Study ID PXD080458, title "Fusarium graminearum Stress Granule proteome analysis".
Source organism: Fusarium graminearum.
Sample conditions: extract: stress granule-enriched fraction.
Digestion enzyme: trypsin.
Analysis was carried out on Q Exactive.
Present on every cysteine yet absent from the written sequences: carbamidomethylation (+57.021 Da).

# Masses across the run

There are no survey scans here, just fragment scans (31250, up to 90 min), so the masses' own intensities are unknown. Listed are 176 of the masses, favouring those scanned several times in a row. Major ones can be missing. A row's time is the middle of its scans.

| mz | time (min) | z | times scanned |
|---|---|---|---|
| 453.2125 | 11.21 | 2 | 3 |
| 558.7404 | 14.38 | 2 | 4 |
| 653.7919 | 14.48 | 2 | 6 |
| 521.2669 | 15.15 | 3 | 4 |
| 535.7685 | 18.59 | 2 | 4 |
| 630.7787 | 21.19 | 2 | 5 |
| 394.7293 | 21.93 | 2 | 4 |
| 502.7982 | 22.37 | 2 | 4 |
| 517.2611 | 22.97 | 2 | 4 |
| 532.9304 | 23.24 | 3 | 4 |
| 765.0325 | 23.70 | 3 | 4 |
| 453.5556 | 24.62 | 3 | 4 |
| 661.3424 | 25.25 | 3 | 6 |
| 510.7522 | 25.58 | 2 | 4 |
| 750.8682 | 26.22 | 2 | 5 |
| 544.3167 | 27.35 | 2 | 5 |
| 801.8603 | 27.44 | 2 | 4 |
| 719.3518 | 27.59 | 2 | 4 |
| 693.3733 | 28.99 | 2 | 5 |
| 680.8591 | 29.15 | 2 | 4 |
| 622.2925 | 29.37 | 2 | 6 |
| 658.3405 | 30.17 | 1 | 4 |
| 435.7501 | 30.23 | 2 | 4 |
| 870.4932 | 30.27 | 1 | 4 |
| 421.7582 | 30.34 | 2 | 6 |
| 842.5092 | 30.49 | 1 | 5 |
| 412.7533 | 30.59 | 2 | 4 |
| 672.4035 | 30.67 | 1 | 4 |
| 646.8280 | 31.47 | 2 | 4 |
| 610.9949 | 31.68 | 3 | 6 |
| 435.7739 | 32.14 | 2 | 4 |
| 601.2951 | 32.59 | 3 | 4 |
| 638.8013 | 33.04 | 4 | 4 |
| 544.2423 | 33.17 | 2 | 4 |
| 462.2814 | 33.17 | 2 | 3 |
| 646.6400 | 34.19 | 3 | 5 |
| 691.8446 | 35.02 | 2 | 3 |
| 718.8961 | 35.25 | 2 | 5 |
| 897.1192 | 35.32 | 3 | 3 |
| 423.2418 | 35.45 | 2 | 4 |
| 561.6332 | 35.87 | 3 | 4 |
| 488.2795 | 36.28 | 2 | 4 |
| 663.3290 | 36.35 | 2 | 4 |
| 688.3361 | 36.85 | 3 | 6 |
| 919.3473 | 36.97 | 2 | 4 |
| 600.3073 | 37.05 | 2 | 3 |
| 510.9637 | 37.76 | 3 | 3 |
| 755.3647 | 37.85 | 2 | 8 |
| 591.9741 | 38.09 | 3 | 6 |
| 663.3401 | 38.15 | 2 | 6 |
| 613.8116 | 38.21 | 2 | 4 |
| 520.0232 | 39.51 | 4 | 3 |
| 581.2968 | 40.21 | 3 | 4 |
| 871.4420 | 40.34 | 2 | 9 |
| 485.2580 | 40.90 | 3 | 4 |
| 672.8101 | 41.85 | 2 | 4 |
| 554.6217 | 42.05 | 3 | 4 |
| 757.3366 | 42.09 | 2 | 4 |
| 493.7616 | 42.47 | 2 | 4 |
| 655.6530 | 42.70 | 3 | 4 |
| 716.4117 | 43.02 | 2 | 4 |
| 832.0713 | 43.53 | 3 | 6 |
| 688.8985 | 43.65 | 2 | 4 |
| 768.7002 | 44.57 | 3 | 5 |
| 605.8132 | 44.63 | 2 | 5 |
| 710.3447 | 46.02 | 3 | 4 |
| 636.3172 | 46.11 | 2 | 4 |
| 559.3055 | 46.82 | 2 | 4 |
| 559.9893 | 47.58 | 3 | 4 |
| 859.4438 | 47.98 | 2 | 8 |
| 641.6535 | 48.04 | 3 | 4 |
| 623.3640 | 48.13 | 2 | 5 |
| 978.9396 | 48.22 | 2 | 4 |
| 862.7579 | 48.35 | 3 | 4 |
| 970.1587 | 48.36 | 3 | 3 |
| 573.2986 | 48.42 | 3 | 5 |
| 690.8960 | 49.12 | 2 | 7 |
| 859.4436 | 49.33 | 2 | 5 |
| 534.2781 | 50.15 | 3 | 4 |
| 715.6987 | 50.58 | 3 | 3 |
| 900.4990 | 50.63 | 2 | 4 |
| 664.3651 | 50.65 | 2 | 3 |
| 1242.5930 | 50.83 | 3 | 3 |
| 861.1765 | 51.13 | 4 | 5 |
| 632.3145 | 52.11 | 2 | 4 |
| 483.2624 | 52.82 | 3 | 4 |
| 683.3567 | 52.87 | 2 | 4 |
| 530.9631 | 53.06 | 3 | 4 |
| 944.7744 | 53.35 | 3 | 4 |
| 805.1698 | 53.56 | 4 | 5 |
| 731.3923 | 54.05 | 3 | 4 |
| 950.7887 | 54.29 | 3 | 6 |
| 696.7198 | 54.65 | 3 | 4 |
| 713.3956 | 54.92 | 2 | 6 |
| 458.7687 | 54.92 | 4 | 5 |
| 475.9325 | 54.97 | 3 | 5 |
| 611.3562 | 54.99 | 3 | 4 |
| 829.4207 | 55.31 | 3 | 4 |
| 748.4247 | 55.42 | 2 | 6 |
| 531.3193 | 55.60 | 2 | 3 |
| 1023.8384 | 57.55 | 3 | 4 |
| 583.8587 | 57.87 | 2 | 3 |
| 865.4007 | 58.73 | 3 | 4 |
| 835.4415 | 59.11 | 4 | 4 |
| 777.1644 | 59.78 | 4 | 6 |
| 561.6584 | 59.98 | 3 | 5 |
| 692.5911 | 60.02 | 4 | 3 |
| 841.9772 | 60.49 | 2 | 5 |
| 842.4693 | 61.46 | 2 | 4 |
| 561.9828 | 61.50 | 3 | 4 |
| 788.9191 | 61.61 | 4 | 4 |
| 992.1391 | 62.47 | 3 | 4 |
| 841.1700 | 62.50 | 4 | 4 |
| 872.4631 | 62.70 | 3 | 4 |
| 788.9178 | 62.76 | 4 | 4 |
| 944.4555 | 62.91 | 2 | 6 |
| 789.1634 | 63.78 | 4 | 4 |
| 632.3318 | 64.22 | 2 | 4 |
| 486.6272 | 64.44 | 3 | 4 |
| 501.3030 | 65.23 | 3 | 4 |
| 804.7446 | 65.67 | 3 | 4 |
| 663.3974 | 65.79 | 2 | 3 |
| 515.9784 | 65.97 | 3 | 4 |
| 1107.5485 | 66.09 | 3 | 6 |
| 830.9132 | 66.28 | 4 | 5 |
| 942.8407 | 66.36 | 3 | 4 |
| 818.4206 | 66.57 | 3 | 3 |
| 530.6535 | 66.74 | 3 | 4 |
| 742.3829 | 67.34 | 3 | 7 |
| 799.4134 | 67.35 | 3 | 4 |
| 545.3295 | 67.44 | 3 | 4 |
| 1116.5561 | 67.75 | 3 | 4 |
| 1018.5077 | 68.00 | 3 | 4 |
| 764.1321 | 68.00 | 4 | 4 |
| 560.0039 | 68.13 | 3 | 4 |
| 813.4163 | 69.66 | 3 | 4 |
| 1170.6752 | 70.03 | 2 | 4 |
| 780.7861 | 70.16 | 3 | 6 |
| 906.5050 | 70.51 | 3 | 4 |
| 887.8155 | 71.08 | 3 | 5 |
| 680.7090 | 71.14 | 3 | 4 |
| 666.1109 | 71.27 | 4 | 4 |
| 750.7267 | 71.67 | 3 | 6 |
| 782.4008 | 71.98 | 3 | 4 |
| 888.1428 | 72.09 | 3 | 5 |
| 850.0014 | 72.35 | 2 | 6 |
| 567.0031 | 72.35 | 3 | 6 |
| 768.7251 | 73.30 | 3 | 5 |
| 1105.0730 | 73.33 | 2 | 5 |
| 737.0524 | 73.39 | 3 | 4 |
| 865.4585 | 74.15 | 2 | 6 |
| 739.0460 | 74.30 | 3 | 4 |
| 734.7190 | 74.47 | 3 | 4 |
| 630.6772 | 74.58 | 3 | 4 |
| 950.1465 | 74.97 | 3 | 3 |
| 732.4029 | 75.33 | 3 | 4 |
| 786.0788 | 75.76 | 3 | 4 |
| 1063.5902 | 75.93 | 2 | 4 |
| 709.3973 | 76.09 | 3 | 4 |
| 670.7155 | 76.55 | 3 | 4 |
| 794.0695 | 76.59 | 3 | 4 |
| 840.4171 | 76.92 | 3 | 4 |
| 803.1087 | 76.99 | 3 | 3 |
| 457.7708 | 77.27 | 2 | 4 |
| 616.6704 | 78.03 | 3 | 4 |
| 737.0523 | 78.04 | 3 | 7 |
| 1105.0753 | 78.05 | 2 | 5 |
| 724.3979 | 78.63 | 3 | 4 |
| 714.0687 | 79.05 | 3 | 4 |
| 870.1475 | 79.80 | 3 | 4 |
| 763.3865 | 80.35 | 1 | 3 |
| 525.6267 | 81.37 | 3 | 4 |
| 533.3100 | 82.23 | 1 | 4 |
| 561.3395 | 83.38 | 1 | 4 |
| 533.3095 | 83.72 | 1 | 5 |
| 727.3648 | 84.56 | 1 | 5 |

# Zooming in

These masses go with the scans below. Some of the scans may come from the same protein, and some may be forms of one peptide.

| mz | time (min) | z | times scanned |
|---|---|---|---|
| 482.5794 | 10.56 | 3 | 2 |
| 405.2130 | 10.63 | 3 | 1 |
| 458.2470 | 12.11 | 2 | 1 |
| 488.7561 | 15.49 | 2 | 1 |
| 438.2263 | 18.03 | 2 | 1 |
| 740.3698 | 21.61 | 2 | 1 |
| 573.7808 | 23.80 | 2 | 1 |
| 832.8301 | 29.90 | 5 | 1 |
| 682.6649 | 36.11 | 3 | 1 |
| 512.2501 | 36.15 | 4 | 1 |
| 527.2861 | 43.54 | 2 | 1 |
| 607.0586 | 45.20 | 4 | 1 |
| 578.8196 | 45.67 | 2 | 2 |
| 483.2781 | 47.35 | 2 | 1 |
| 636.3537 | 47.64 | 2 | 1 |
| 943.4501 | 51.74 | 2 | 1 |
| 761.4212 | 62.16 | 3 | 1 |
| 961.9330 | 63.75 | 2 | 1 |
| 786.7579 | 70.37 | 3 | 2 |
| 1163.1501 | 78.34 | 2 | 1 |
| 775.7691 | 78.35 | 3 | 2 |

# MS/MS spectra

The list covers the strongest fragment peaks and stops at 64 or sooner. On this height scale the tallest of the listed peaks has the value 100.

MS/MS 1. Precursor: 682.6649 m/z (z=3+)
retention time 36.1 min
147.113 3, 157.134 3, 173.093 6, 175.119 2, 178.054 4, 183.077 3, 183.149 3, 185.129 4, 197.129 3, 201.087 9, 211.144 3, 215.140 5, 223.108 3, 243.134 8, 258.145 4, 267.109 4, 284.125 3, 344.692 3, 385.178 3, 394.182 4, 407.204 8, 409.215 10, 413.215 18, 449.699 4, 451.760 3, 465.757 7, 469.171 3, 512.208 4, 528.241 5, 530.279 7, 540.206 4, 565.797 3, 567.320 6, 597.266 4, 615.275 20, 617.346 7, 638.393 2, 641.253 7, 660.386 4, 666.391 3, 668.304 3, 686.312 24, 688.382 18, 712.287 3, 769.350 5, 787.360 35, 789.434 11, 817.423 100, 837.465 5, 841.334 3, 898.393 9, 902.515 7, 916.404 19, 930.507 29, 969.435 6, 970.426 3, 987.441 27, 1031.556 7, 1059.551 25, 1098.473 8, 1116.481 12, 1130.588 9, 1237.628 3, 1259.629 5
Peak assignments: 147.113 (y1), 413.215 (y3), 528.241 (y4), 615.275 (y5), 686.312 (y6), 787.360 (y7), 394.182 (y7 2+), 916.404 (y8), 987.441 (y9), 1116.481 (y10), 407.204 (b3), 617.346 (b5), 688.382 (b6), 344.692 (b6 2+), 817.423 (b7), 409.215 (b7 2+), 930.507 (b8), 465.757 (b8 2+), 1059.551 (b9), 530.279 (b9 2+), 1130.588 (b10), 565.797 (b10 2+), 1259.629 (b11), 258.145 (y2-H2O), 597.266 (y5-H2O), 668.304 (y6-H2O), 769.350 (y7-H2O), 385.178 (y7-H2O 2+), 898.393 (y8-H2O), 449.699 (y8-H2O 2+), 969.435 (y9-H2O), 1098.473 (y10-H2O), 223.108 (a2), 660.386 (a6), 902.515 (a8), 1031.556 (a9), 157.134 (int(LA-CO)), 173.093 (int(TA)), 183.077 (int(AE-H2O)), 183.149 (int(PL-CO)), 185.129 (int(LA)), 201.087 (int(AE)), 211.144 (int(PL)), 215.140 (int(EI-CO)), 243.134 (int(EI)), 267.109 (int(HE)), 469.171 (int(SDHE))
Shortlist: {"SYRPLAEIEAETASDHEK": "99%"}
From: Autophagy-related protein 6 (FUG_LOCUS541959, A0A2H3H9P1, Gibberella zeae)

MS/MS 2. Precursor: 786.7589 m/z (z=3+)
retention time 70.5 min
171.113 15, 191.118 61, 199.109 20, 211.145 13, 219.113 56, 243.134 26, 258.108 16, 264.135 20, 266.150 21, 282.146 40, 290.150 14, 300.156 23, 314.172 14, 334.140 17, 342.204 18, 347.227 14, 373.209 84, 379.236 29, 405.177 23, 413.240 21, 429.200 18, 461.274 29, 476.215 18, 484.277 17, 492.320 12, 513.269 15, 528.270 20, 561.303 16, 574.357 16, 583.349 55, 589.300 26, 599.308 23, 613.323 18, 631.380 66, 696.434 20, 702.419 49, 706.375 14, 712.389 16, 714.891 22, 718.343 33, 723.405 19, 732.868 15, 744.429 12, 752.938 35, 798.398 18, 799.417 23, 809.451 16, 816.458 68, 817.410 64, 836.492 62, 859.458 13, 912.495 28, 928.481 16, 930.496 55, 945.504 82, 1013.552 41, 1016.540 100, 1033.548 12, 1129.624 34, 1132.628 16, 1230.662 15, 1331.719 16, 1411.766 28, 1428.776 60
Peak assignments: 347.227 (y3), 461.274 (y4), 574.357 (y5), 631.380 (y6), 702.419 (y7), 816.458 (y8), 945.504 (y9), 1016.540 (y10), 1129.624 (y11), 1230.662 (y12), 1331.719 (y13), 1428.776 (y14), 714.891 (y14 2+), 219.113 (b2), 290.150 (b3), 405.177 (b4), 476.215 (b5), 589.300 (b6), 718.343 (b7), 817.410 (b8), 930.496 (b9), 928.481 (y9-NH3), 706.375 (y14-NH3 2+), 191.118 (a2), 561.303 (a6), 171.113 (int(GL)), 199.109 (int(PT)), 211.145 (int(IP)), 243.134 (int(LE)), 258.108 (int(ADA)), 300.156 (int(DAL)), 314.172 (int(ALE)), 334.140 (int(FAD)), 342.204 (int(LEV)), 413.240 (int(ALEV)), 429.200 (int(DALE)), 484.277 (int(PTTLA)), 613.323 (int(PTTLAE))
Shortlist: {"AFADALEVIPTTLAENAGLNSIK": "99%"}
From: T-complex protein 1 subunit delta (FUG_LOCUS145491, A0A2H3G4N4, Gibberella zeae)

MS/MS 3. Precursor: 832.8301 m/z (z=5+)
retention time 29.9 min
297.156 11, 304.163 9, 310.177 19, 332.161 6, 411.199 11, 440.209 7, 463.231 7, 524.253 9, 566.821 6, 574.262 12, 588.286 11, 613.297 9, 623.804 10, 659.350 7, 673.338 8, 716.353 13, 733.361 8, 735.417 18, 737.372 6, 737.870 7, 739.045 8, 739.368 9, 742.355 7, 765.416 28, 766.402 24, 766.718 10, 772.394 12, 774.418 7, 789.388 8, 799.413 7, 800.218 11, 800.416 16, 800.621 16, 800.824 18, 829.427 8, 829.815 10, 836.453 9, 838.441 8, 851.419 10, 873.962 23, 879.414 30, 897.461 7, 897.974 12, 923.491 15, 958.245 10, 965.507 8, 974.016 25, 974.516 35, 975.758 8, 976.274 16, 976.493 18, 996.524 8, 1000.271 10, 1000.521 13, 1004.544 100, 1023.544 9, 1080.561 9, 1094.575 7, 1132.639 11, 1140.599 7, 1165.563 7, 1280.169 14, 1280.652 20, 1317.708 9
Peak assignments: 310.177 (y2), 765.416 (y7), 836.453 (y8), 1004.544 (y10), 1132.639 (y11), 566.821 (y11 2+), 1317.708 (y13), 838.441 (y16 2+), 873.962 (y17 2+), 923.491 (y18 2+), 974.016 (y19 2+), 1023.544 (y20 2+), 1080.561 (y21 2+), 1280.169 (y25 2+), 1094.575 (y32 3+), 800.218 (y39 5+), 332.161 (b3), 574.262 (b5), 742.355 (b7), 879.414 (b8), 440.209 (b8 2+), 524.253 (b10 2+), 588.286 (b11 2+), 623.804 (b12 2+), 673.338 (b13 2+), 737.372 (b14 2+), 772.394 (b22 3+), 965.507 (y19-NH3 2+), 304.163 (a3), 851.419 (a8), 829.427 (precursor-NH3 5+), 297.156 (int(QPA)), 411.199 (int(PANQ)), 613.297 (int(PSNTNV)), 737.870 (b14 2+ isotope), 800.416 (y39 5+ isotope), 800.621 (y39 5+ 2nd isotope), 800.824 (y39 5+ 3rd isotope), 974.516 (y19 2+ isotope)
Shortlist: {"YPANQPAHPAQAVQKPSNTNVTVAETQGQKPAAPSASLYK": "99%"}
From: Autophagy-related protein 6 (FUG_LOCUS541959, A0A2H3H9P1, Gibberella zeae)

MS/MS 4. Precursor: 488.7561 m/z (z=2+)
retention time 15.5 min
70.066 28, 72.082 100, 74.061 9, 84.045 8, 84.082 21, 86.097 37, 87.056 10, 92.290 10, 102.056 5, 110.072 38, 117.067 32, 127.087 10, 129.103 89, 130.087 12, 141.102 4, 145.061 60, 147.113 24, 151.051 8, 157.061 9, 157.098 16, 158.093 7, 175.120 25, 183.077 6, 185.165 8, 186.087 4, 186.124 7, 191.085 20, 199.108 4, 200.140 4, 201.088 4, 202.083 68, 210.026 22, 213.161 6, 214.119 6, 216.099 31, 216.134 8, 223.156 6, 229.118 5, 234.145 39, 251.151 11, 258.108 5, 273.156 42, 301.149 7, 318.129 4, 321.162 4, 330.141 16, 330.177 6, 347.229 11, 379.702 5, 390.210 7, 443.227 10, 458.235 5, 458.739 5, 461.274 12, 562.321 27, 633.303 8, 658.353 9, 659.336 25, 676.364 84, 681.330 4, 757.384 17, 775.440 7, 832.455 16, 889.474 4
Peak assignments: 147.113 (y1), 234.145 (y2), 347.229 (y3), 461.274 (y4), 562.321 (y5), 676.364 (y6), 775.440 (y7), 832.455 (y8), 889.474 (y9), 145.061 (b2), 202.083 (b3), 301.149 (b4), 129.103 (y1-H2O), 130.087 (y1-NH3), 216.134 (y2-H2O), 658.353 (y6-H2O), 659.336 (y6-NH3), 117.067 (a2), 273.156 (a4), 157.098 (int(GV)), 186.124 (int(VN-CO)), 214.119 (int(VN)), 216.099 (int(NT)), 330.141 (int(NTN)), 443.227 (int(NTNI)), 72.082 (Imm-V), 74.061 (Imm-T), 84.082 (Imm-K-NH3), 86.097 (Imm-L/I), 87.056 (Imm-N)
Shortlist: {"SGGVNTNISK": "99%"}
From: T-complex protein 1 subunit delta (FUG_LOCUS145491, A0A2H3G4N4, Gibberella zeae)

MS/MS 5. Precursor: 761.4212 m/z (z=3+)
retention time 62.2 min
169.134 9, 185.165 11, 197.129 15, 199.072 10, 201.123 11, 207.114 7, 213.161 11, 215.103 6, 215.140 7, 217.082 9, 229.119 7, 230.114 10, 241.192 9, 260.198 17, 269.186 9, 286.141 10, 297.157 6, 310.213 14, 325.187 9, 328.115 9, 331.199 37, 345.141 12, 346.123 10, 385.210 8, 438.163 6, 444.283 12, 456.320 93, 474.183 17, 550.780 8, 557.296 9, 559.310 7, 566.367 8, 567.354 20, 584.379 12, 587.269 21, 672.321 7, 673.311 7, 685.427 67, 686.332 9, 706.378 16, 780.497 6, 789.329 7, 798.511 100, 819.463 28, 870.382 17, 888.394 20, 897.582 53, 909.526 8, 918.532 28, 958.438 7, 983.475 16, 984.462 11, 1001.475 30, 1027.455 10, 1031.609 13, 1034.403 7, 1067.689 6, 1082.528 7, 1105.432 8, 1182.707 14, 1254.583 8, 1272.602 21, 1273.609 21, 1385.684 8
Peak assignments: 260.198 (y2), 456.320 (y4), 584.379 (y5), 685.427 (y6), 798.511 (y7), 897.582 (y8), 1067.689 (y10), 1182.707 (y11), 557.296 (b6), 672.321 (b7), 888.394 (b9), 1001.475 (b10), 1272.602 (b13), 1385.684 (b14), 567.354 (y5-NH3), 780.497 (y7-H2O), 297.157 (b4-H2O), 870.382 (b9-H2O), 983.475 (b10-H2O), 1082.528 (b11-H2O), 1254.583 (b13-H2O), 169.134 (int(PV-CO)), 185.165 (int(LV-CO)), 197.129 (int(PV)), 199.072 (int(SE-H2O)), 213.161 (int(LV)), 215.103 (int(VD)), 215.140 (int(TI)), 217.082 (int(SE)), 230.114 (int(TQ)), 286.141 (int(DGL)), 310.213 (int(PVL)), 325.187 (int(QPV)), 385.210 (int(LVDG)), 1273.609 (b13 isotope)
Shortlist: {"VGGTIEDSELVDGLVLTQPVLK": "99%"}
From: T-complex protein 1 subunit delta (FUG_LOCUS145491, A0A2H3G4N4, Gibberella zeae)

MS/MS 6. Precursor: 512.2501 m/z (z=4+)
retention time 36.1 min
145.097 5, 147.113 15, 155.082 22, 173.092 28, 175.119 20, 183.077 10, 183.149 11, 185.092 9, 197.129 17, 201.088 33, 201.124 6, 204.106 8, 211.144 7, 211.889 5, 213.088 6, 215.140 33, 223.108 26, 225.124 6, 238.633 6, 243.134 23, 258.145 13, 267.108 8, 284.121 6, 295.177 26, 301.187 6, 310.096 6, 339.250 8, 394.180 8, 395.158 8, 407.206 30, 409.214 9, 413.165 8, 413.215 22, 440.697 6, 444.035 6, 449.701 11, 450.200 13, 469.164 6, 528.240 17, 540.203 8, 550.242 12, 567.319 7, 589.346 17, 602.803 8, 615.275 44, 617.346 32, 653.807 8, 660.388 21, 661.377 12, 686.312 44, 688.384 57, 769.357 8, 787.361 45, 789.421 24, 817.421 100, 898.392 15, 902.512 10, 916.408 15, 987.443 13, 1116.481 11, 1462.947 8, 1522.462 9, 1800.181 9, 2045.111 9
Same neutral mass as scan 1, in a different charge state and at about the same time. The peaks in common include that scan's y4, y5, y6, y7, y7 2+, y8, y9 and y10.
Peak assignments: 147.113 (y1), 413.215 (y3), 528.240 (y4), 615.275 (y5), 686.312 (y6), 787.361 (y7), 394.180 (y7 2+), 916.408 (y8), 987.443 (y9), 1116.481 (y10), 407.206 (b3), 204.106 (b3 2+), 617.346 (b5), 688.384 (b6), 817.421 (b7), 409.214 (b7 2+), 258.145 (y2-H2O), 769.357 (y7-H2O), 898.392 (y8-H2O), 449.701 (y8-H2O 2+), 223.108 (a2), 589.346 (a5), 660.388 (a6), 145.097 (int(TA-CO)), 155.082 (int(TA-H2O)), 173.092 (int(TA)), 183.077 (int(AE-H2O)), 183.149 (int(PL-CO)), 201.088 (int(AE)), 211.144 (int(PL)), 215.140 (int(EI-CO)), 225.124 (int(EI-H2O)), 243.134 (int(EI)), 267.108 (int(HE))
Shortlist: {"SYRPLAEIEAETASDHEK": "99%"}
From: Autophagy-related protein 6 (FUG_LOCUS541959, A0A2H3H9P1, Gibberella zeae)

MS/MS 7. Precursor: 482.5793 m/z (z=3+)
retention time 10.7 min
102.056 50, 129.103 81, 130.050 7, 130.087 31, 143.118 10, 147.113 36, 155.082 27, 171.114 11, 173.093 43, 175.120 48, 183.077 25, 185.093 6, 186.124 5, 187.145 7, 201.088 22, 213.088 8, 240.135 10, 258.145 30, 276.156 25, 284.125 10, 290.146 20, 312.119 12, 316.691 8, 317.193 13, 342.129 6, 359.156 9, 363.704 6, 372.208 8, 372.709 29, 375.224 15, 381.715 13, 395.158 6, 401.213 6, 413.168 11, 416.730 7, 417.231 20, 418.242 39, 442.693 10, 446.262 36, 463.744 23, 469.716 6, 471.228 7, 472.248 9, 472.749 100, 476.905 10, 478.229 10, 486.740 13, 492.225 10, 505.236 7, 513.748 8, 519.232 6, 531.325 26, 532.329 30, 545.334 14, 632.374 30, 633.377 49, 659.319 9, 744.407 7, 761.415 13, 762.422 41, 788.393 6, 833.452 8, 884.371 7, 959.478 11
Peak assignments: 147.113 (y1), 276.156 (y2), 375.224 (y3), 446.262 (y4), 545.334 (y5), 959.478 (y9), 659.319 (y12 2+), 359.156 (b3), 129.103 (y1-H2O), 130.087 (y1-NH3), 258.145 (y2-H2O), 342.129 (b3-NH3), 884.371 (b8-NH3), 442.693 (b8-NH3 2+), 492.225 (b9-NH3 2+), 476.905 (precursor-NH3 3+), 102.056 (Imm-E)
Shortlist: {"KDDKGNENVAVEK": "99%"}
From: Vacuolar protein sorting-associated protein 29 (FUG_LOCUS289779, A0A4U9ER56, Gibberella zeae)
Likely also present: EAETLKDR/2 at m/z 481.25, with 175.120 (y1), 201.088 (b2), 290.146 (y2), 418.242 (y3), 531.325 (y4), 632.374 (y5), 761.415 (y6)

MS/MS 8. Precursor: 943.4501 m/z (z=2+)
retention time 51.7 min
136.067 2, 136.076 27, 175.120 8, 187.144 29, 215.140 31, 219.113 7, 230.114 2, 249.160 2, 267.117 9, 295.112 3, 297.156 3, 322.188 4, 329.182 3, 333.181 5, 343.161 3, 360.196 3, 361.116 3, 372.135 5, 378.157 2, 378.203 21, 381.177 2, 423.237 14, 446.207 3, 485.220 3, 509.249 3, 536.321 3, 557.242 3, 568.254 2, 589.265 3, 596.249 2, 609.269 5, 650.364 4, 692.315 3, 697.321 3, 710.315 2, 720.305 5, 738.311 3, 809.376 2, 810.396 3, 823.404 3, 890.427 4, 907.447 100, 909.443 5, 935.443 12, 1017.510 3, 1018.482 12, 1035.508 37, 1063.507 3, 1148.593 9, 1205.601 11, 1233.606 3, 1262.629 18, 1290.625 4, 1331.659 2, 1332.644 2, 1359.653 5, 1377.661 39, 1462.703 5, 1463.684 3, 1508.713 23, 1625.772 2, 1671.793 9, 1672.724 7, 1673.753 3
Peak assignments: nothing assigned
Shortlist: no peptide assigned

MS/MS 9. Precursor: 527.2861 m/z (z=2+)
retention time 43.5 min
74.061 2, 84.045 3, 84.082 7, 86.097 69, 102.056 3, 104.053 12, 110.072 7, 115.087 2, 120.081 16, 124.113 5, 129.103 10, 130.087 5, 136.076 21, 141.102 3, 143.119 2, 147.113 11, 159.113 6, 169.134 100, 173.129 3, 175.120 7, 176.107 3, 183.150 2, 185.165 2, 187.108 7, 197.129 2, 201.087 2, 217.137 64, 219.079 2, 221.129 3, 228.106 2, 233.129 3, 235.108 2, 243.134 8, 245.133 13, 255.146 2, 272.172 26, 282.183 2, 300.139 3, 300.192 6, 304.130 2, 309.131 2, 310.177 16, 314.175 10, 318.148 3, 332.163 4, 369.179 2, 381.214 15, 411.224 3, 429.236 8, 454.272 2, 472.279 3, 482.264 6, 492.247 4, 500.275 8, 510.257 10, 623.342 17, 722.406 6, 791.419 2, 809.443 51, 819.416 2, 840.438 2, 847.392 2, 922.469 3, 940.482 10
Peak assignments: 147.113 (y1), 310.177 (y2), 381.214 (y3), 510.257 (y4), 623.342 (y5), 722.406 (y6), 809.443 (y7), 940.482 (y8), 245.133 (b2), 332.163 (b3), 129.103 (y1-H2O), 130.087 (y1-NH3), 492.247 (y4-H2O), 922.469 (y8-H2O), 217.137 (a2), 159.113 (int(SV-CO)), 187.108 (int(SV)), 201.087 (int(EA)), 219.079 (int(MS)), 235.108 (int(AY)), 243.134 (int(LE)), 282.183 (int(SVL-H2O)), 300.139 (int(MSV-H2O)), 300.192 (int(SVL)), 318.148 (int(MSV)), 429.236 (int(SVLE)), 84.045 (Imm-E-H2O), 84.082 (Imm-K-NH3), 86.097 (Imm-L/I), 102.056 (Imm-E), 104.053 (Imm-M), 136.076 (Imm-Y)
Shortlist: {"LMSVLEAYK": "99%"}
From: Autophagy-related protein 6 (FUG_LOCUS541959, A0A2H3H9P1, Gibberella zeae)

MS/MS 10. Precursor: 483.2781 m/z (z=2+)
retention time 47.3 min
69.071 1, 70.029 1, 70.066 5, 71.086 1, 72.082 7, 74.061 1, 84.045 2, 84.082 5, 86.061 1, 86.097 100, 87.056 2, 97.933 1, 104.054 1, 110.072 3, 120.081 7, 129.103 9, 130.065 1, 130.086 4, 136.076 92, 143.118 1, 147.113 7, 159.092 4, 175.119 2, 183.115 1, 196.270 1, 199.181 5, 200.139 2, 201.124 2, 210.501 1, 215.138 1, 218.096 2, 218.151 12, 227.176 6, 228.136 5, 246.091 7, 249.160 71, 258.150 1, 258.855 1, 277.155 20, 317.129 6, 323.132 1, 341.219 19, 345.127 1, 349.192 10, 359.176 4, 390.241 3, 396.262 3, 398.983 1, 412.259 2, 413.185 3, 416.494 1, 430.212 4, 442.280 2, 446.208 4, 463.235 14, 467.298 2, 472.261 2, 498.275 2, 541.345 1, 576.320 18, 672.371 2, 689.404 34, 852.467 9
Peak assignments: 147.113 (y1), 218.151 (y2), 349.192 (y3), 463.235 (y4), 576.320 (y5), 689.404 (y6), 852.467 (y7), 277.155 (b2), 390.241 (b3), 129.103 (y1-H2O), 130.086 (y1-NH3), 200.139 (y2-H2O), 201.124 (y2-NH3), 446.208 (y4-NH3), 672.371 (y6-NH3), 249.160 (a2), 199.181 (int(LL-CO)), 218.096 (int(NM-CO)), 227.176 (int(LL)), 228.136 (int(LN)), 246.091 (int(NM)), 317.129 (int(NMA)), 341.219 (int(LLN)), 359.176 (int(LNM)), 430.212 (int(LNMA)), 472.261 (int(LLNM)), 84.082 (Imm-K-NH3), 86.097 (Imm-L/I), 87.056 (Imm-N), 104.054 (Imm-M), 136.076 (Imm-Y)
Shortlist: {"LYLLNMAK": "99%"}
From: T-complex protein 1 subunit delta (FUG_LOCUS145491, A0A2H3G4N4, Gibberella zeae)

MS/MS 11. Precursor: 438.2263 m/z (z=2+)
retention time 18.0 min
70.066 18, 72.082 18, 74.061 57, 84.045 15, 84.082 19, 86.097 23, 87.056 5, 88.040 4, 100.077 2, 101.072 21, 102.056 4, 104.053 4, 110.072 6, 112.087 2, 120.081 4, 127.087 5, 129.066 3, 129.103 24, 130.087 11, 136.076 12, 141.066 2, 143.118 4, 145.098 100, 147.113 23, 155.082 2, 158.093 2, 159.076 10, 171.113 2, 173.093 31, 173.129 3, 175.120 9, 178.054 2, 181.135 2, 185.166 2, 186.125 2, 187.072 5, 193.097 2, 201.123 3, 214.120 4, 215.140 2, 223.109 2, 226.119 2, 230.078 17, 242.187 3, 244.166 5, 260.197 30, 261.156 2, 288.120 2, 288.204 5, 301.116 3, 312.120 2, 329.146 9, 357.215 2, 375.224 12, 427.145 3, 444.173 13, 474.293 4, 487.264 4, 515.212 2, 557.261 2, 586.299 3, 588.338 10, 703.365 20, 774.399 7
Peak assignments: 147.113 (y1), 260.197 (y2), 375.224 (y3), 474.293 (y4), 588.338 (y5), 703.365 (y6), 774.399 (y7), 173.093 (b2), 288.120 (b3), 129.103 (y1-H2O), 130.087 (y1-NH3), 242.187 (y2-H2O), 357.215 (y3-H2O), 155.082 (b2-H2O), 74.061 (a1), 145.098 (a2), 159.076 (int(AD-CO)), 186.125 (int(NV-CO)), 187.072 (int(AD)), 214.120 (int(NV)), 230.078 (int(DN)), 301.116 (int(ADN)), 329.146 (int(DNV)), 444.173 (int(DNVD)), 72.082 (Imm-V), 84.082 (Imm-K-NH3), 86.097 (Imm-L/I), 87.056 (Imm-N), 88.040 (Imm-D)
Shortlist: {"TADNVDLK": "99%"}
From: T-complex protein 1 subunit delta (FUG_LOCUS145491, A0A2H3G4N4, Gibberella zeae)

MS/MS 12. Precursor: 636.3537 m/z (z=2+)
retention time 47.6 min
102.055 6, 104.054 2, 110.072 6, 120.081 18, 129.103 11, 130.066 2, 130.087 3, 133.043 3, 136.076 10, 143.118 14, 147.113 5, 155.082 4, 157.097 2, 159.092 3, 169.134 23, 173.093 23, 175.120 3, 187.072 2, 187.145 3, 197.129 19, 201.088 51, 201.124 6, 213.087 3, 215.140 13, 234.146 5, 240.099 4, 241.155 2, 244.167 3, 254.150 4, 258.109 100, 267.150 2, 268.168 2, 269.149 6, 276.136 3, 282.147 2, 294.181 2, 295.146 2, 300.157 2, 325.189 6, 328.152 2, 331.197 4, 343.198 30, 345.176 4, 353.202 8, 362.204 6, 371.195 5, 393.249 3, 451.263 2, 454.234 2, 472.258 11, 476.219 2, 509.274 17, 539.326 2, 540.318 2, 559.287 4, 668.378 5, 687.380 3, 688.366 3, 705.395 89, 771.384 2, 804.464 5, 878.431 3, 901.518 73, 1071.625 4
Peak assignments: 147.113 (y1), 234.146 (y2), 362.204 (y3), 509.274 (y4), 705.395 (y6), 353.202 (y6 2+), 804.464 (y7), 901.518 (y8), 451.263 (y8 2+), 1071.625 (y10), 201.088 (b2), 258.109 (b3), 371.195 (b4), 129.103 (y1-H2O), 130.087 (y1-NH3), 345.176 (y3-NH3), 687.380 (y6-H2O), 688.366 (y6-NH3), 240.099 (b3-H2O), 173.093 (a2), 343.198 (a4), 169.134 (int(PV-CO)), 187.072 (int(EG)), 197.129 (int(PV)), 268.168 (int(GLP)), 276.136 (int(FQ)), 282.147 (int(EGL-H2O)), 294.181 (int(PVP)), 300.157 (int(EGL)), 393.249 (int(PVPV)), 472.258 (int(PVFQ)), 540.318 (int(PVPVF)), 559.287 (int(PVFQS)), 668.378 (int(PVPVFQ)), 102.055 (Imm-E), 120.081 (Imm-F)
Shortlist: {"AEGLPVPVFQSK": "99%"}
From: Autophagy-related protein 6 (FUG_LOCUS541959, A0A2H3H9P1, Gibberella zeae)

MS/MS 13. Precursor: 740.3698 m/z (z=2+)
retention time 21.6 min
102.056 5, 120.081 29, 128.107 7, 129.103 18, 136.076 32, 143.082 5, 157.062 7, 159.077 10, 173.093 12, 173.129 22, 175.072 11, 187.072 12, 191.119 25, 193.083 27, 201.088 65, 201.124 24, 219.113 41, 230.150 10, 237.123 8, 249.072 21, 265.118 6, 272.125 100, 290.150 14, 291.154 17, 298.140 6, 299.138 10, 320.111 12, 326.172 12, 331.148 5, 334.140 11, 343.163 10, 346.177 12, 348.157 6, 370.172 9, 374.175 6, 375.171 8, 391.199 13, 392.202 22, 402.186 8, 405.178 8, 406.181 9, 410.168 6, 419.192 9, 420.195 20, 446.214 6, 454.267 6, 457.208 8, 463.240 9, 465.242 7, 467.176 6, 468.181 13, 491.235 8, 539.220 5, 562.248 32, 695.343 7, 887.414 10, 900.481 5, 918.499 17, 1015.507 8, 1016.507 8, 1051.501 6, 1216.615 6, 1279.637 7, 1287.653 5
Peak assignments: 193.083 (y2), 562.248 (y7), 887.414 (y10), 1015.507 (y11), 1279.637 (y13), 201.124 (b2), 465.242 (b4), 918.499 (b8), 1216.615 (b12), 1287.653 (b13), 175.072 (y2-H2O), 346.177 (b3-H2O), 900.481 (b8-H2O), 173.129 (a2), 299.138 (int(PSGG)), 326.172 (int(PVE)), 370.172 (int(PSGGA)), 454.267 (int(KPVE)), 457.208 (int(PSGGAS)), 102.056 (Imm-E), 136.076 (Imm-Y), 1016.507 (y11 isotope)
Shortlist: {"VTYTKPVEPSGGASS": "90%"}
From: Vacuolar protein sorting-associated protein 29 (FUG_LOCUS289779, A0A4U9ER56, Gibberella zeae)

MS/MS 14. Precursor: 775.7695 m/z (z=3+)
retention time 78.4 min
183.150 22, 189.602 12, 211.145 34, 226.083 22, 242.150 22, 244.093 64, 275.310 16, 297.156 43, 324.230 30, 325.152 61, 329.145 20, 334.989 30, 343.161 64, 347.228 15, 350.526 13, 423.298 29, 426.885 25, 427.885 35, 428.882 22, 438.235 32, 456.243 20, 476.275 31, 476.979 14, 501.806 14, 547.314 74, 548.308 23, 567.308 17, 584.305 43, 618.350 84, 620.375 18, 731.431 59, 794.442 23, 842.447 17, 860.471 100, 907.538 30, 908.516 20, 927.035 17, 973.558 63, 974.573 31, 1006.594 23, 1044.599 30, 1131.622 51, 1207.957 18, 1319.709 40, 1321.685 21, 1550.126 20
Peak assignments: 347.228 (y3), 476.275 (y4), 547.314 (y5), 618.350 (y6), 731.431 (y7), 860.471 (y8), 973.558 (y9), 1044.599 (y10), 1131.622 (y11), 1319.709 (y13), 244.093 (b2), 343.161 (b3), 456.243 (b4), 584.305 (b5), 794.442 (b7), 907.538 (b8), 1006.594 (b9), 927.035 (y18-NH3 2+), 226.083 (b2-H2O), 325.152 (b3-H2O), 438.235 (b4-H2O), 183.150 (int(PL-CO)), 211.145 (int(PL)), 242.150 (int(LQ)), 324.230 (int(PLL)), 423.298 (int(PLLV))
Shortlist: {"ENVLQPLLVSTSAIELAAETVK": "99%"}
From: T-complex protein 1 subunit delta (FUG_LOCUS145491, A0A2H3G4N4, Gibberella zeae)

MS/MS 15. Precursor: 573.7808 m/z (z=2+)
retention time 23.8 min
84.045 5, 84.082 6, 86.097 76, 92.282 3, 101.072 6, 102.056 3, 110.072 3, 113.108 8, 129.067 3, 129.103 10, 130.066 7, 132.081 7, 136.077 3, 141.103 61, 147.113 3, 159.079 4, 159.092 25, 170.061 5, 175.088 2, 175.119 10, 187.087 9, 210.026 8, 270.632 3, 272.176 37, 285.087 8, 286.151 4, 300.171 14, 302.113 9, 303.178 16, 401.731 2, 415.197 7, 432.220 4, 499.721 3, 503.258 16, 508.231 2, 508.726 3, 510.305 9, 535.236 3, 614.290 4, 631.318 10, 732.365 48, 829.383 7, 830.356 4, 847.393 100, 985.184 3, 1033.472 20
Peak assignments: 175.119 (y1), 303.178 (y2), 432.220 (y3), 503.258 (y4), 631.318 (y5), 732.365 (y6), 847.393 (y7), 1033.472 (y8), 300.171 (b2), 415.197 (b3), 286.151 (y2-NH3), 614.290 (y5-NH3), 829.383 (y7-H2O), 508.231 (y8-H2O 2+), 508.726 (y8-NH3 2+), 272.176 (a2), 302.113 (int(WD)), 84.045 (Imm-E-H2O), 86.097 (Imm-L/I), 101.072 (Imm-Q), 102.056 (Imm-E), 159.092 (Imm-W)
Shortlist: {"IWDTQAEQR": "99%"}
From: Autophagy-related protein 6 (FUG_LOCUS541959, A0A2H3H9P1, Gibberella zeae)

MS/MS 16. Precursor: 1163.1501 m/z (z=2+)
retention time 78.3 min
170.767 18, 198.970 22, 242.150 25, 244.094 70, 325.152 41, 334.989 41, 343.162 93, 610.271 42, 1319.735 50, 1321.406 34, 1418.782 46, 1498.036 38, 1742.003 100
Peak assignments: 1418.782 (y14), 1742.003 (y17), 244.094 (b2), 343.162 (b3), 325.152 (b3-H2O), 242.150 (int(LQ))
Shortlist: {"ENVLQPLLVSTSAIELAAETVK": "60%"}
From: T-complex protein 1 subunit delta (FUG_LOCUS145491, A0A2H3G4N4, Gibberella zeae), if the peptide is right

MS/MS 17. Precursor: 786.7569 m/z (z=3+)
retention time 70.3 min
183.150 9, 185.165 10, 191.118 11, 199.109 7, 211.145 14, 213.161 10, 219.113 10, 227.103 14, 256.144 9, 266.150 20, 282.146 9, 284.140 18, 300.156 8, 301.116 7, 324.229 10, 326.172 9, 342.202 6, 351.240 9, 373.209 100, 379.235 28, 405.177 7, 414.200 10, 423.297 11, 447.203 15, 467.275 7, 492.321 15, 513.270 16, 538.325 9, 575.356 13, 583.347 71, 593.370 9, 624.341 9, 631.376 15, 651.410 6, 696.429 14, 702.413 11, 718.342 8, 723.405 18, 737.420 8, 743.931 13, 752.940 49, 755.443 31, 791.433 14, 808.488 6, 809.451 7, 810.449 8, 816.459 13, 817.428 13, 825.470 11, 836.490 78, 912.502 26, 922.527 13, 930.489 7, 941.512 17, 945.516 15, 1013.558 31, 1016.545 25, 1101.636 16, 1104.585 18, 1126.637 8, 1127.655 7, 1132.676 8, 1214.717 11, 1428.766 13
The same precursor as scan 2 and at about the same time. Shared peaks include that scan's b4, b7, b9, y6, y7, y8, y10 and y14.
Peak assignments: 631.376 (y6), 702.413 (y7), 816.459 (y8), 1016.545 (y10), 1428.766 (y14), 219.113 (b2), 405.177 (b4), 718.342 (b7), 930.489 (b9), 191.118 (a2)
Shortlist: {"AFADALEVIPTTLAENAGLNSIK": "90%"}
From: T-complex protein 1 subunit delta (FUG_LOCUS145491, A0A2H3G4N4, Gibberella zeae)

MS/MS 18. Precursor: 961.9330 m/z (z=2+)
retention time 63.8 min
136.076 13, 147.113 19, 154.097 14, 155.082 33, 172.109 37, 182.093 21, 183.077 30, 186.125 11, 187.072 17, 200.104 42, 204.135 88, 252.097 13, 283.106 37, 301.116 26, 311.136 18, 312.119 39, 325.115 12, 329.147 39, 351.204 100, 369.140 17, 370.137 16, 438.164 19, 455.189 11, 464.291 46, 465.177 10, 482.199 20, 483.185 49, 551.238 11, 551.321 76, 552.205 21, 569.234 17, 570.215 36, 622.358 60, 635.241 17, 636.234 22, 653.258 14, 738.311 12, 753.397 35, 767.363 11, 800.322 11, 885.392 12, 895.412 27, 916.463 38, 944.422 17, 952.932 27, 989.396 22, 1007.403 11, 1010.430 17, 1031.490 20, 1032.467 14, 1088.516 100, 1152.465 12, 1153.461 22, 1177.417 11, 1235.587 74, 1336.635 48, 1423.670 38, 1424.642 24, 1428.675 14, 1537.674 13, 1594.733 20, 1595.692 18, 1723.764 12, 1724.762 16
Peak assignments: 147.113 (y1), 204.135 (y2), 351.204 (y3), 464.291 (y4), 551.321 (y5), 622.358 (y6), 753.397 (y7), 916.463 (y8), 1031.490 (y9), 1088.516 (y10), 1235.587 (y11), 1336.635 (y12), 1423.670 (y13), 1594.733 (y15), 1723.764 (y16), 200.104 (b2), 329.147 (b3), 1007.403 (b10), 186.125 (y2-H2O), 182.093 (b2-H2O), 183.077 (b2-NH3), 311.136 (b3-H2O), 312.119 (b3-NH3), 369.140 (b4-NH3), 482.199 (b5-H2O), 483.185 (b5-NH3), 569.234 (b6-H2O), 570.215 (b6-NH3), 989.396 (b10-H2O), 1152.465 (b11-H2O), 1153.461 (b11-NH3), 172.109 (a2), 952.932 (precursor-H2O 2+), 187.072 (int(EG)), 283.106 (int(EGN-H2O)), 301.116 (int(EGN)), 136.076 (Imm-Y), 1724.762 (y16 isotope)
Shortlist: {"QAEGNSTFGDYMASLFGK": "99%"}
From: Autophagy-related protein 6 (FUG_LOCUS541959, A0A2H3H9P1, Gibberella zeae)

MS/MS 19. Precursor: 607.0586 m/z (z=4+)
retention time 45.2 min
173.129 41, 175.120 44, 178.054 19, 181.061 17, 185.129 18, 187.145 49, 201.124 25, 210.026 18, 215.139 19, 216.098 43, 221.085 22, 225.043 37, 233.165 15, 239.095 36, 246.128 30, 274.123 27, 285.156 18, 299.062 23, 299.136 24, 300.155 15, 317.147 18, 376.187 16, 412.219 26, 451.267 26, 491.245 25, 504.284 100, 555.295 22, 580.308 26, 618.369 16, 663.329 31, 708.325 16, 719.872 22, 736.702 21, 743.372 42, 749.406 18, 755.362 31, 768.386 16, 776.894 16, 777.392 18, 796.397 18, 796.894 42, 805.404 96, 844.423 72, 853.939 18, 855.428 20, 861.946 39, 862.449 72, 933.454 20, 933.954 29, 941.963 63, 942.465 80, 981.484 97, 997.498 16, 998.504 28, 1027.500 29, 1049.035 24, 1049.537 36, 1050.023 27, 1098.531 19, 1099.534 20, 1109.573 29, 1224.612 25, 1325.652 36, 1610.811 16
Peak assignments: 175.120 (y1), 451.267 (y3), 580.308 (y4), 743.372 (y5), 844.423 (y6), 981.484 (y7), 491.245 (y7 2+), 1109.573 (y8), 555.295 (y8 2+), 1224.612 (y9), 1325.652 (y10), 663.329 (y10 2+), 719.872 (y11 2+), 776.894 (y12 2+), 805.404 (y13 2+), 861.946 (y14 2+), 941.963 (y15 2+), 998.504 (y16 2+), 1049.035 (y17 2+), 201.124 (b2), 768.386 (y12-NH3 2+), 796.397 (y13-H2O 2+), 796.894 (y13-NH3 2+), 933.454 (y15-NH3 2+), 412.219 (b4-H2O), 173.129 (a2), 187.145 (int(TL-CO)), 215.139 (int(TL)), 216.098 (int(SQ)), 246.128 (int(LC-CO)), 274.123 (int(LC)), 285.156 (int(LGN)), 299.136 (int(SQT-H2O)), 317.147 (int(SQT)), 777.392 (y12 2+ isotope), 862.449 (y14 2+ isotope), 933.954 (y15-NH3 2+ isotope), 942.465 (y15 2+ isotope), 1049.537 (y17 2+ isotope)
Shortlist: {"ISQTLCLGNLTDKHTYEYLR": "99%"}
From: Vacuolar protein sorting-associated protein 29 (FUG_LOCUS289779, A0A4U9ER56, Gibberella zeae)

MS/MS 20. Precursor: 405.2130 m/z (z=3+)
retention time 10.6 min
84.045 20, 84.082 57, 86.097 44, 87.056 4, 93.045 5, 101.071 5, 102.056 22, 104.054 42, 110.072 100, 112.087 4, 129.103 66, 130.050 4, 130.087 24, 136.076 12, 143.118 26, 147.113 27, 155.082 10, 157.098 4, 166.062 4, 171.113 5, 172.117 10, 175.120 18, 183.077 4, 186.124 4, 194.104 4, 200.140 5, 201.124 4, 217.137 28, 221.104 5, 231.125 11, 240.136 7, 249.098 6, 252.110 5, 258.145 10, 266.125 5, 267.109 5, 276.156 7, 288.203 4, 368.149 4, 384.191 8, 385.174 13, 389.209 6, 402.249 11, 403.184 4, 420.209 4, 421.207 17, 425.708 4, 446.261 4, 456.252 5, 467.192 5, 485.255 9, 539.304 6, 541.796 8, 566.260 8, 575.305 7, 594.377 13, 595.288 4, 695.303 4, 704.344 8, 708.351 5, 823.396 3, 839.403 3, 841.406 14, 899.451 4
Peak assignments: 147.113 (y1), 276.156 (y2), 446.261 (y4), 575.305 (y5), 704.344 (y6), 841.406 (y7), 421.207 (y7 2+), 485.255 (y8 2+), 541.796 (y9 2+), 839.403 (b7), 420.209 (b7 2+), 129.103 (y1-H2O), 130.087 (y1-NH3), 258.145 (y2-H2O), 823.396 (y7-H2O), 217.137 (a2), 143.118 (int(AV-CO)), 171.113 (int(AV)), 249.098 (int(HE-H2O)), 267.109 (int(HE)), 467.192 (int(HEEA)), 84.045 (Imm-E-H2O), 84.082 (Imm-K-NH3), 86.097 (Imm-L/I), 102.056 (Imm-E), 104.054 (Imm-M), 110.072 (Imm-H)
Shortlist: {"MIKHEEAVEK": "99%"}
From: Autophagy-related protein 6 (FUG_LOCUS541959, A0A2H3H9P1, Gibberella zeae)

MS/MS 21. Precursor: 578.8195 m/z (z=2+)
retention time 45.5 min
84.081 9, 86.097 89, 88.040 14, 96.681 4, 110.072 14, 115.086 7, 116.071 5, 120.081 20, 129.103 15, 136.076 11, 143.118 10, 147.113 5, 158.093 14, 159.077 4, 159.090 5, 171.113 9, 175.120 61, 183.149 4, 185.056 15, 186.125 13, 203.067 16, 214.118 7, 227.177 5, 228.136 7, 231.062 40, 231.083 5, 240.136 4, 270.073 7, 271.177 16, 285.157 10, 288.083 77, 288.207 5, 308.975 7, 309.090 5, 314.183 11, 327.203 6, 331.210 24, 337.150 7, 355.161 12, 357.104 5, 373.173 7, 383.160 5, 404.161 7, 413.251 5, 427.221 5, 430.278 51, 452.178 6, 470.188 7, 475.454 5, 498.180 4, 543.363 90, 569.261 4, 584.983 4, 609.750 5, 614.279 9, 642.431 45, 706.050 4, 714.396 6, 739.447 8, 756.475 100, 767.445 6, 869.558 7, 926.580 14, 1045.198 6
Peak assignments: nothing assigned
Shortlist: no peptide assigned

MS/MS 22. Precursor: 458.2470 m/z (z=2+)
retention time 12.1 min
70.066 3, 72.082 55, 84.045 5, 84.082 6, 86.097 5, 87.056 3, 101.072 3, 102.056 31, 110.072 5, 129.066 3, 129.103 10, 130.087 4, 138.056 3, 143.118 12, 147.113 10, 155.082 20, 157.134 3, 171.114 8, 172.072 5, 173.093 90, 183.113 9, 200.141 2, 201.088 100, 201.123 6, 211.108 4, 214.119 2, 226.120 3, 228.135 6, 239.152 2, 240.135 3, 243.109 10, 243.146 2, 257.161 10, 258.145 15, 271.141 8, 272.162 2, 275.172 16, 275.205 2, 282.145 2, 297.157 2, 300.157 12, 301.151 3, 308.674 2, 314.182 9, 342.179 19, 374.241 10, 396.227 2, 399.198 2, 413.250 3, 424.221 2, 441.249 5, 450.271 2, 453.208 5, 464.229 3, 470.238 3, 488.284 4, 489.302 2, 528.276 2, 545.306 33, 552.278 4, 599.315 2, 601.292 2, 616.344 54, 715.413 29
Peak assignments: 147.113 (y1), 275.172 (y2), 374.241 (y3), 488.284 (y4), 545.306 (y5), 616.344 (y6), 308.674 (y6 2+), 715.413 (y7), 201.088 (b2), 300.157 (b3), 129.103 (y1-H2O), 130.087 (y1-NH3), 257.161 (y2-H2O), 258.145 (y2-NH3), 528.276 (y5-NH3), 599.315 (y6-NH3), 282.145 (b3-H2O), 173.093 (a2), 272.162 (a3), 129.066 (int(AG)), 143.118 (int(VA-CO)), 171.114 (int(VA)), 172.072 (int(GN)), 200.141 (int(VQ-CO)), 214.119 (int(NV)), 228.135 (int(VQ)), 243.109 (int(AGN)), 271.141 (int(GNV)), 342.179 (int(NVQ)), 399.198 (int(GNVQ)), 72.082 (Imm-V), 84.045 (Imm-E-H2O), 84.082 (Imm-K-NH3), 87.056 (Imm-N), 101.072 (Imm-Q), 102.056 (Imm-E)
Shortlist: {"AEVAGNVQK": "99%"}
From: Autophagy-related protein 6 (FUG_LOCUS541959, A0A2H3H9P1, Gibberella zeae)

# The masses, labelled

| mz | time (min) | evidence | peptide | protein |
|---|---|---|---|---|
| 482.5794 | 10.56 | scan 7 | KDDKGNENVAVEK | Vacuolar protein sorting-associated protein 29 (A0A4U9ER56) |
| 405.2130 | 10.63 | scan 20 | MIKHEEAVEK | Autophagy-related protein 6 (A0A2H3H9P1) |
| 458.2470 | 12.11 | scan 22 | AEVAGNVQK | Autophagy-related protein 6 (A0A2H3H9P1) |
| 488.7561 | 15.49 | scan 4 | SGGVNTNISK | T-complex protein 1 subunit delta (A0A2H3G4N4) |
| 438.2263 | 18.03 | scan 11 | TADNVDLK | T-complex protein 1 subunit delta (A0A2H3G4N4) |
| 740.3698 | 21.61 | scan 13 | VTYTKPVEPSGGASS | Vacuolar protein sorting-associated protein 29 (A0A4U9ER56) |
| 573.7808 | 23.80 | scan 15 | IWDTQAEQR | Autophagy-related protein 6 (A0A2H3H9P1) |
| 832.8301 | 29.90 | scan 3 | YPANQPAHPAQAVQKPSNTNVTVAETQGQKPAAPSASLYK | Autophagy-related protein 6 (A0A2H3H9P1) |
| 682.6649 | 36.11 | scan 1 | SYRPLAEIEAETASDHEK | Autophagy-related protein 6 (A0A2H3H9P1) |
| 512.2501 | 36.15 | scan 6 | SYRPLAEIEAETASDHEK | Autophagy-related protein 6 (A0A2H3H9P1) |
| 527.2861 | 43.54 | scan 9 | LMSVLEAYK | Autophagy-related protein 6 (A0A2H3H9P1) |
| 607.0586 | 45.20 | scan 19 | ISQTLCLGNLTDKHTYEYLR | Vacuolar protein sorting-associated protein 29 (A0A4U9ER56) |
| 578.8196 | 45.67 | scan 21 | not assigned | - |
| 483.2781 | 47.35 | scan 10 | LYLLNMAK | T-complex protein 1 subunit delta (A0A2H3G4N4) |
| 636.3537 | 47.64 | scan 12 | AEGLPVPVFQSK | Autophagy-related protein 6 (A0A2H3H9P1) |
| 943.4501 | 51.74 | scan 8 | not assigned | - |
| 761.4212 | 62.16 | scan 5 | VGGTIEDSELVDGLVLTQPVLK | T-complex protein 1 subunit delta (A0A2H3G4N4) |
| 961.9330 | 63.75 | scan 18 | QAEGNSTFGDYMASLFGK | Autophagy-related protein 6 (A0A2H3H9P1) |
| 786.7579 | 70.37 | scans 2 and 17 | AFADALEVIPTTLAENAGLNSIK | T-complex protein 1 subunit delta (A0A2H3G4N4) |
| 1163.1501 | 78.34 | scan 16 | ENVLQPLLVSTSAIELAAETVK (uncertain) | T-complex protein 1 subunit delta (A0A2H3G4N4), if the peptide is right |
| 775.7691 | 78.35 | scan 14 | ENVLQPLLVSTSAIELAAETVK | T-complex protein 1 subunit delta (A0A2H3G4N4) |

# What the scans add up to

- Scans 1, 3, 6, 9, 12, 15, 18, 20 and 22: 8 peptides of Autophagy-related protein 6 (FUG_LOCUS541959, A0A2H3H9P1, Gibberella zeae). These scans cover residues 36-75, 85-111, 196-205, 208-219, 265-282 and 286-303 of its 306 residues.
- Scans 2, 4, 5, 10, 11, 14 and 17: 6 peptides of T-complex protein 1 subunit delta (FUG_LOCUS145491, A0A2H3G4N4, Gibberella zeae). These scans cover residues 195-202, 210-231, 279-286, 450-472 and 494-525 of its 537 residues. Scan 16 may belong here too.
- Scans 7, 13 and 19: 3 peptides of Vacuolar protein sorting-associated protein 29 (FUG_LOCUS289779, A0A4U9ER56, Gibberella zeae). These scans cover residues 33-52 and 175-202 of its 202 residues.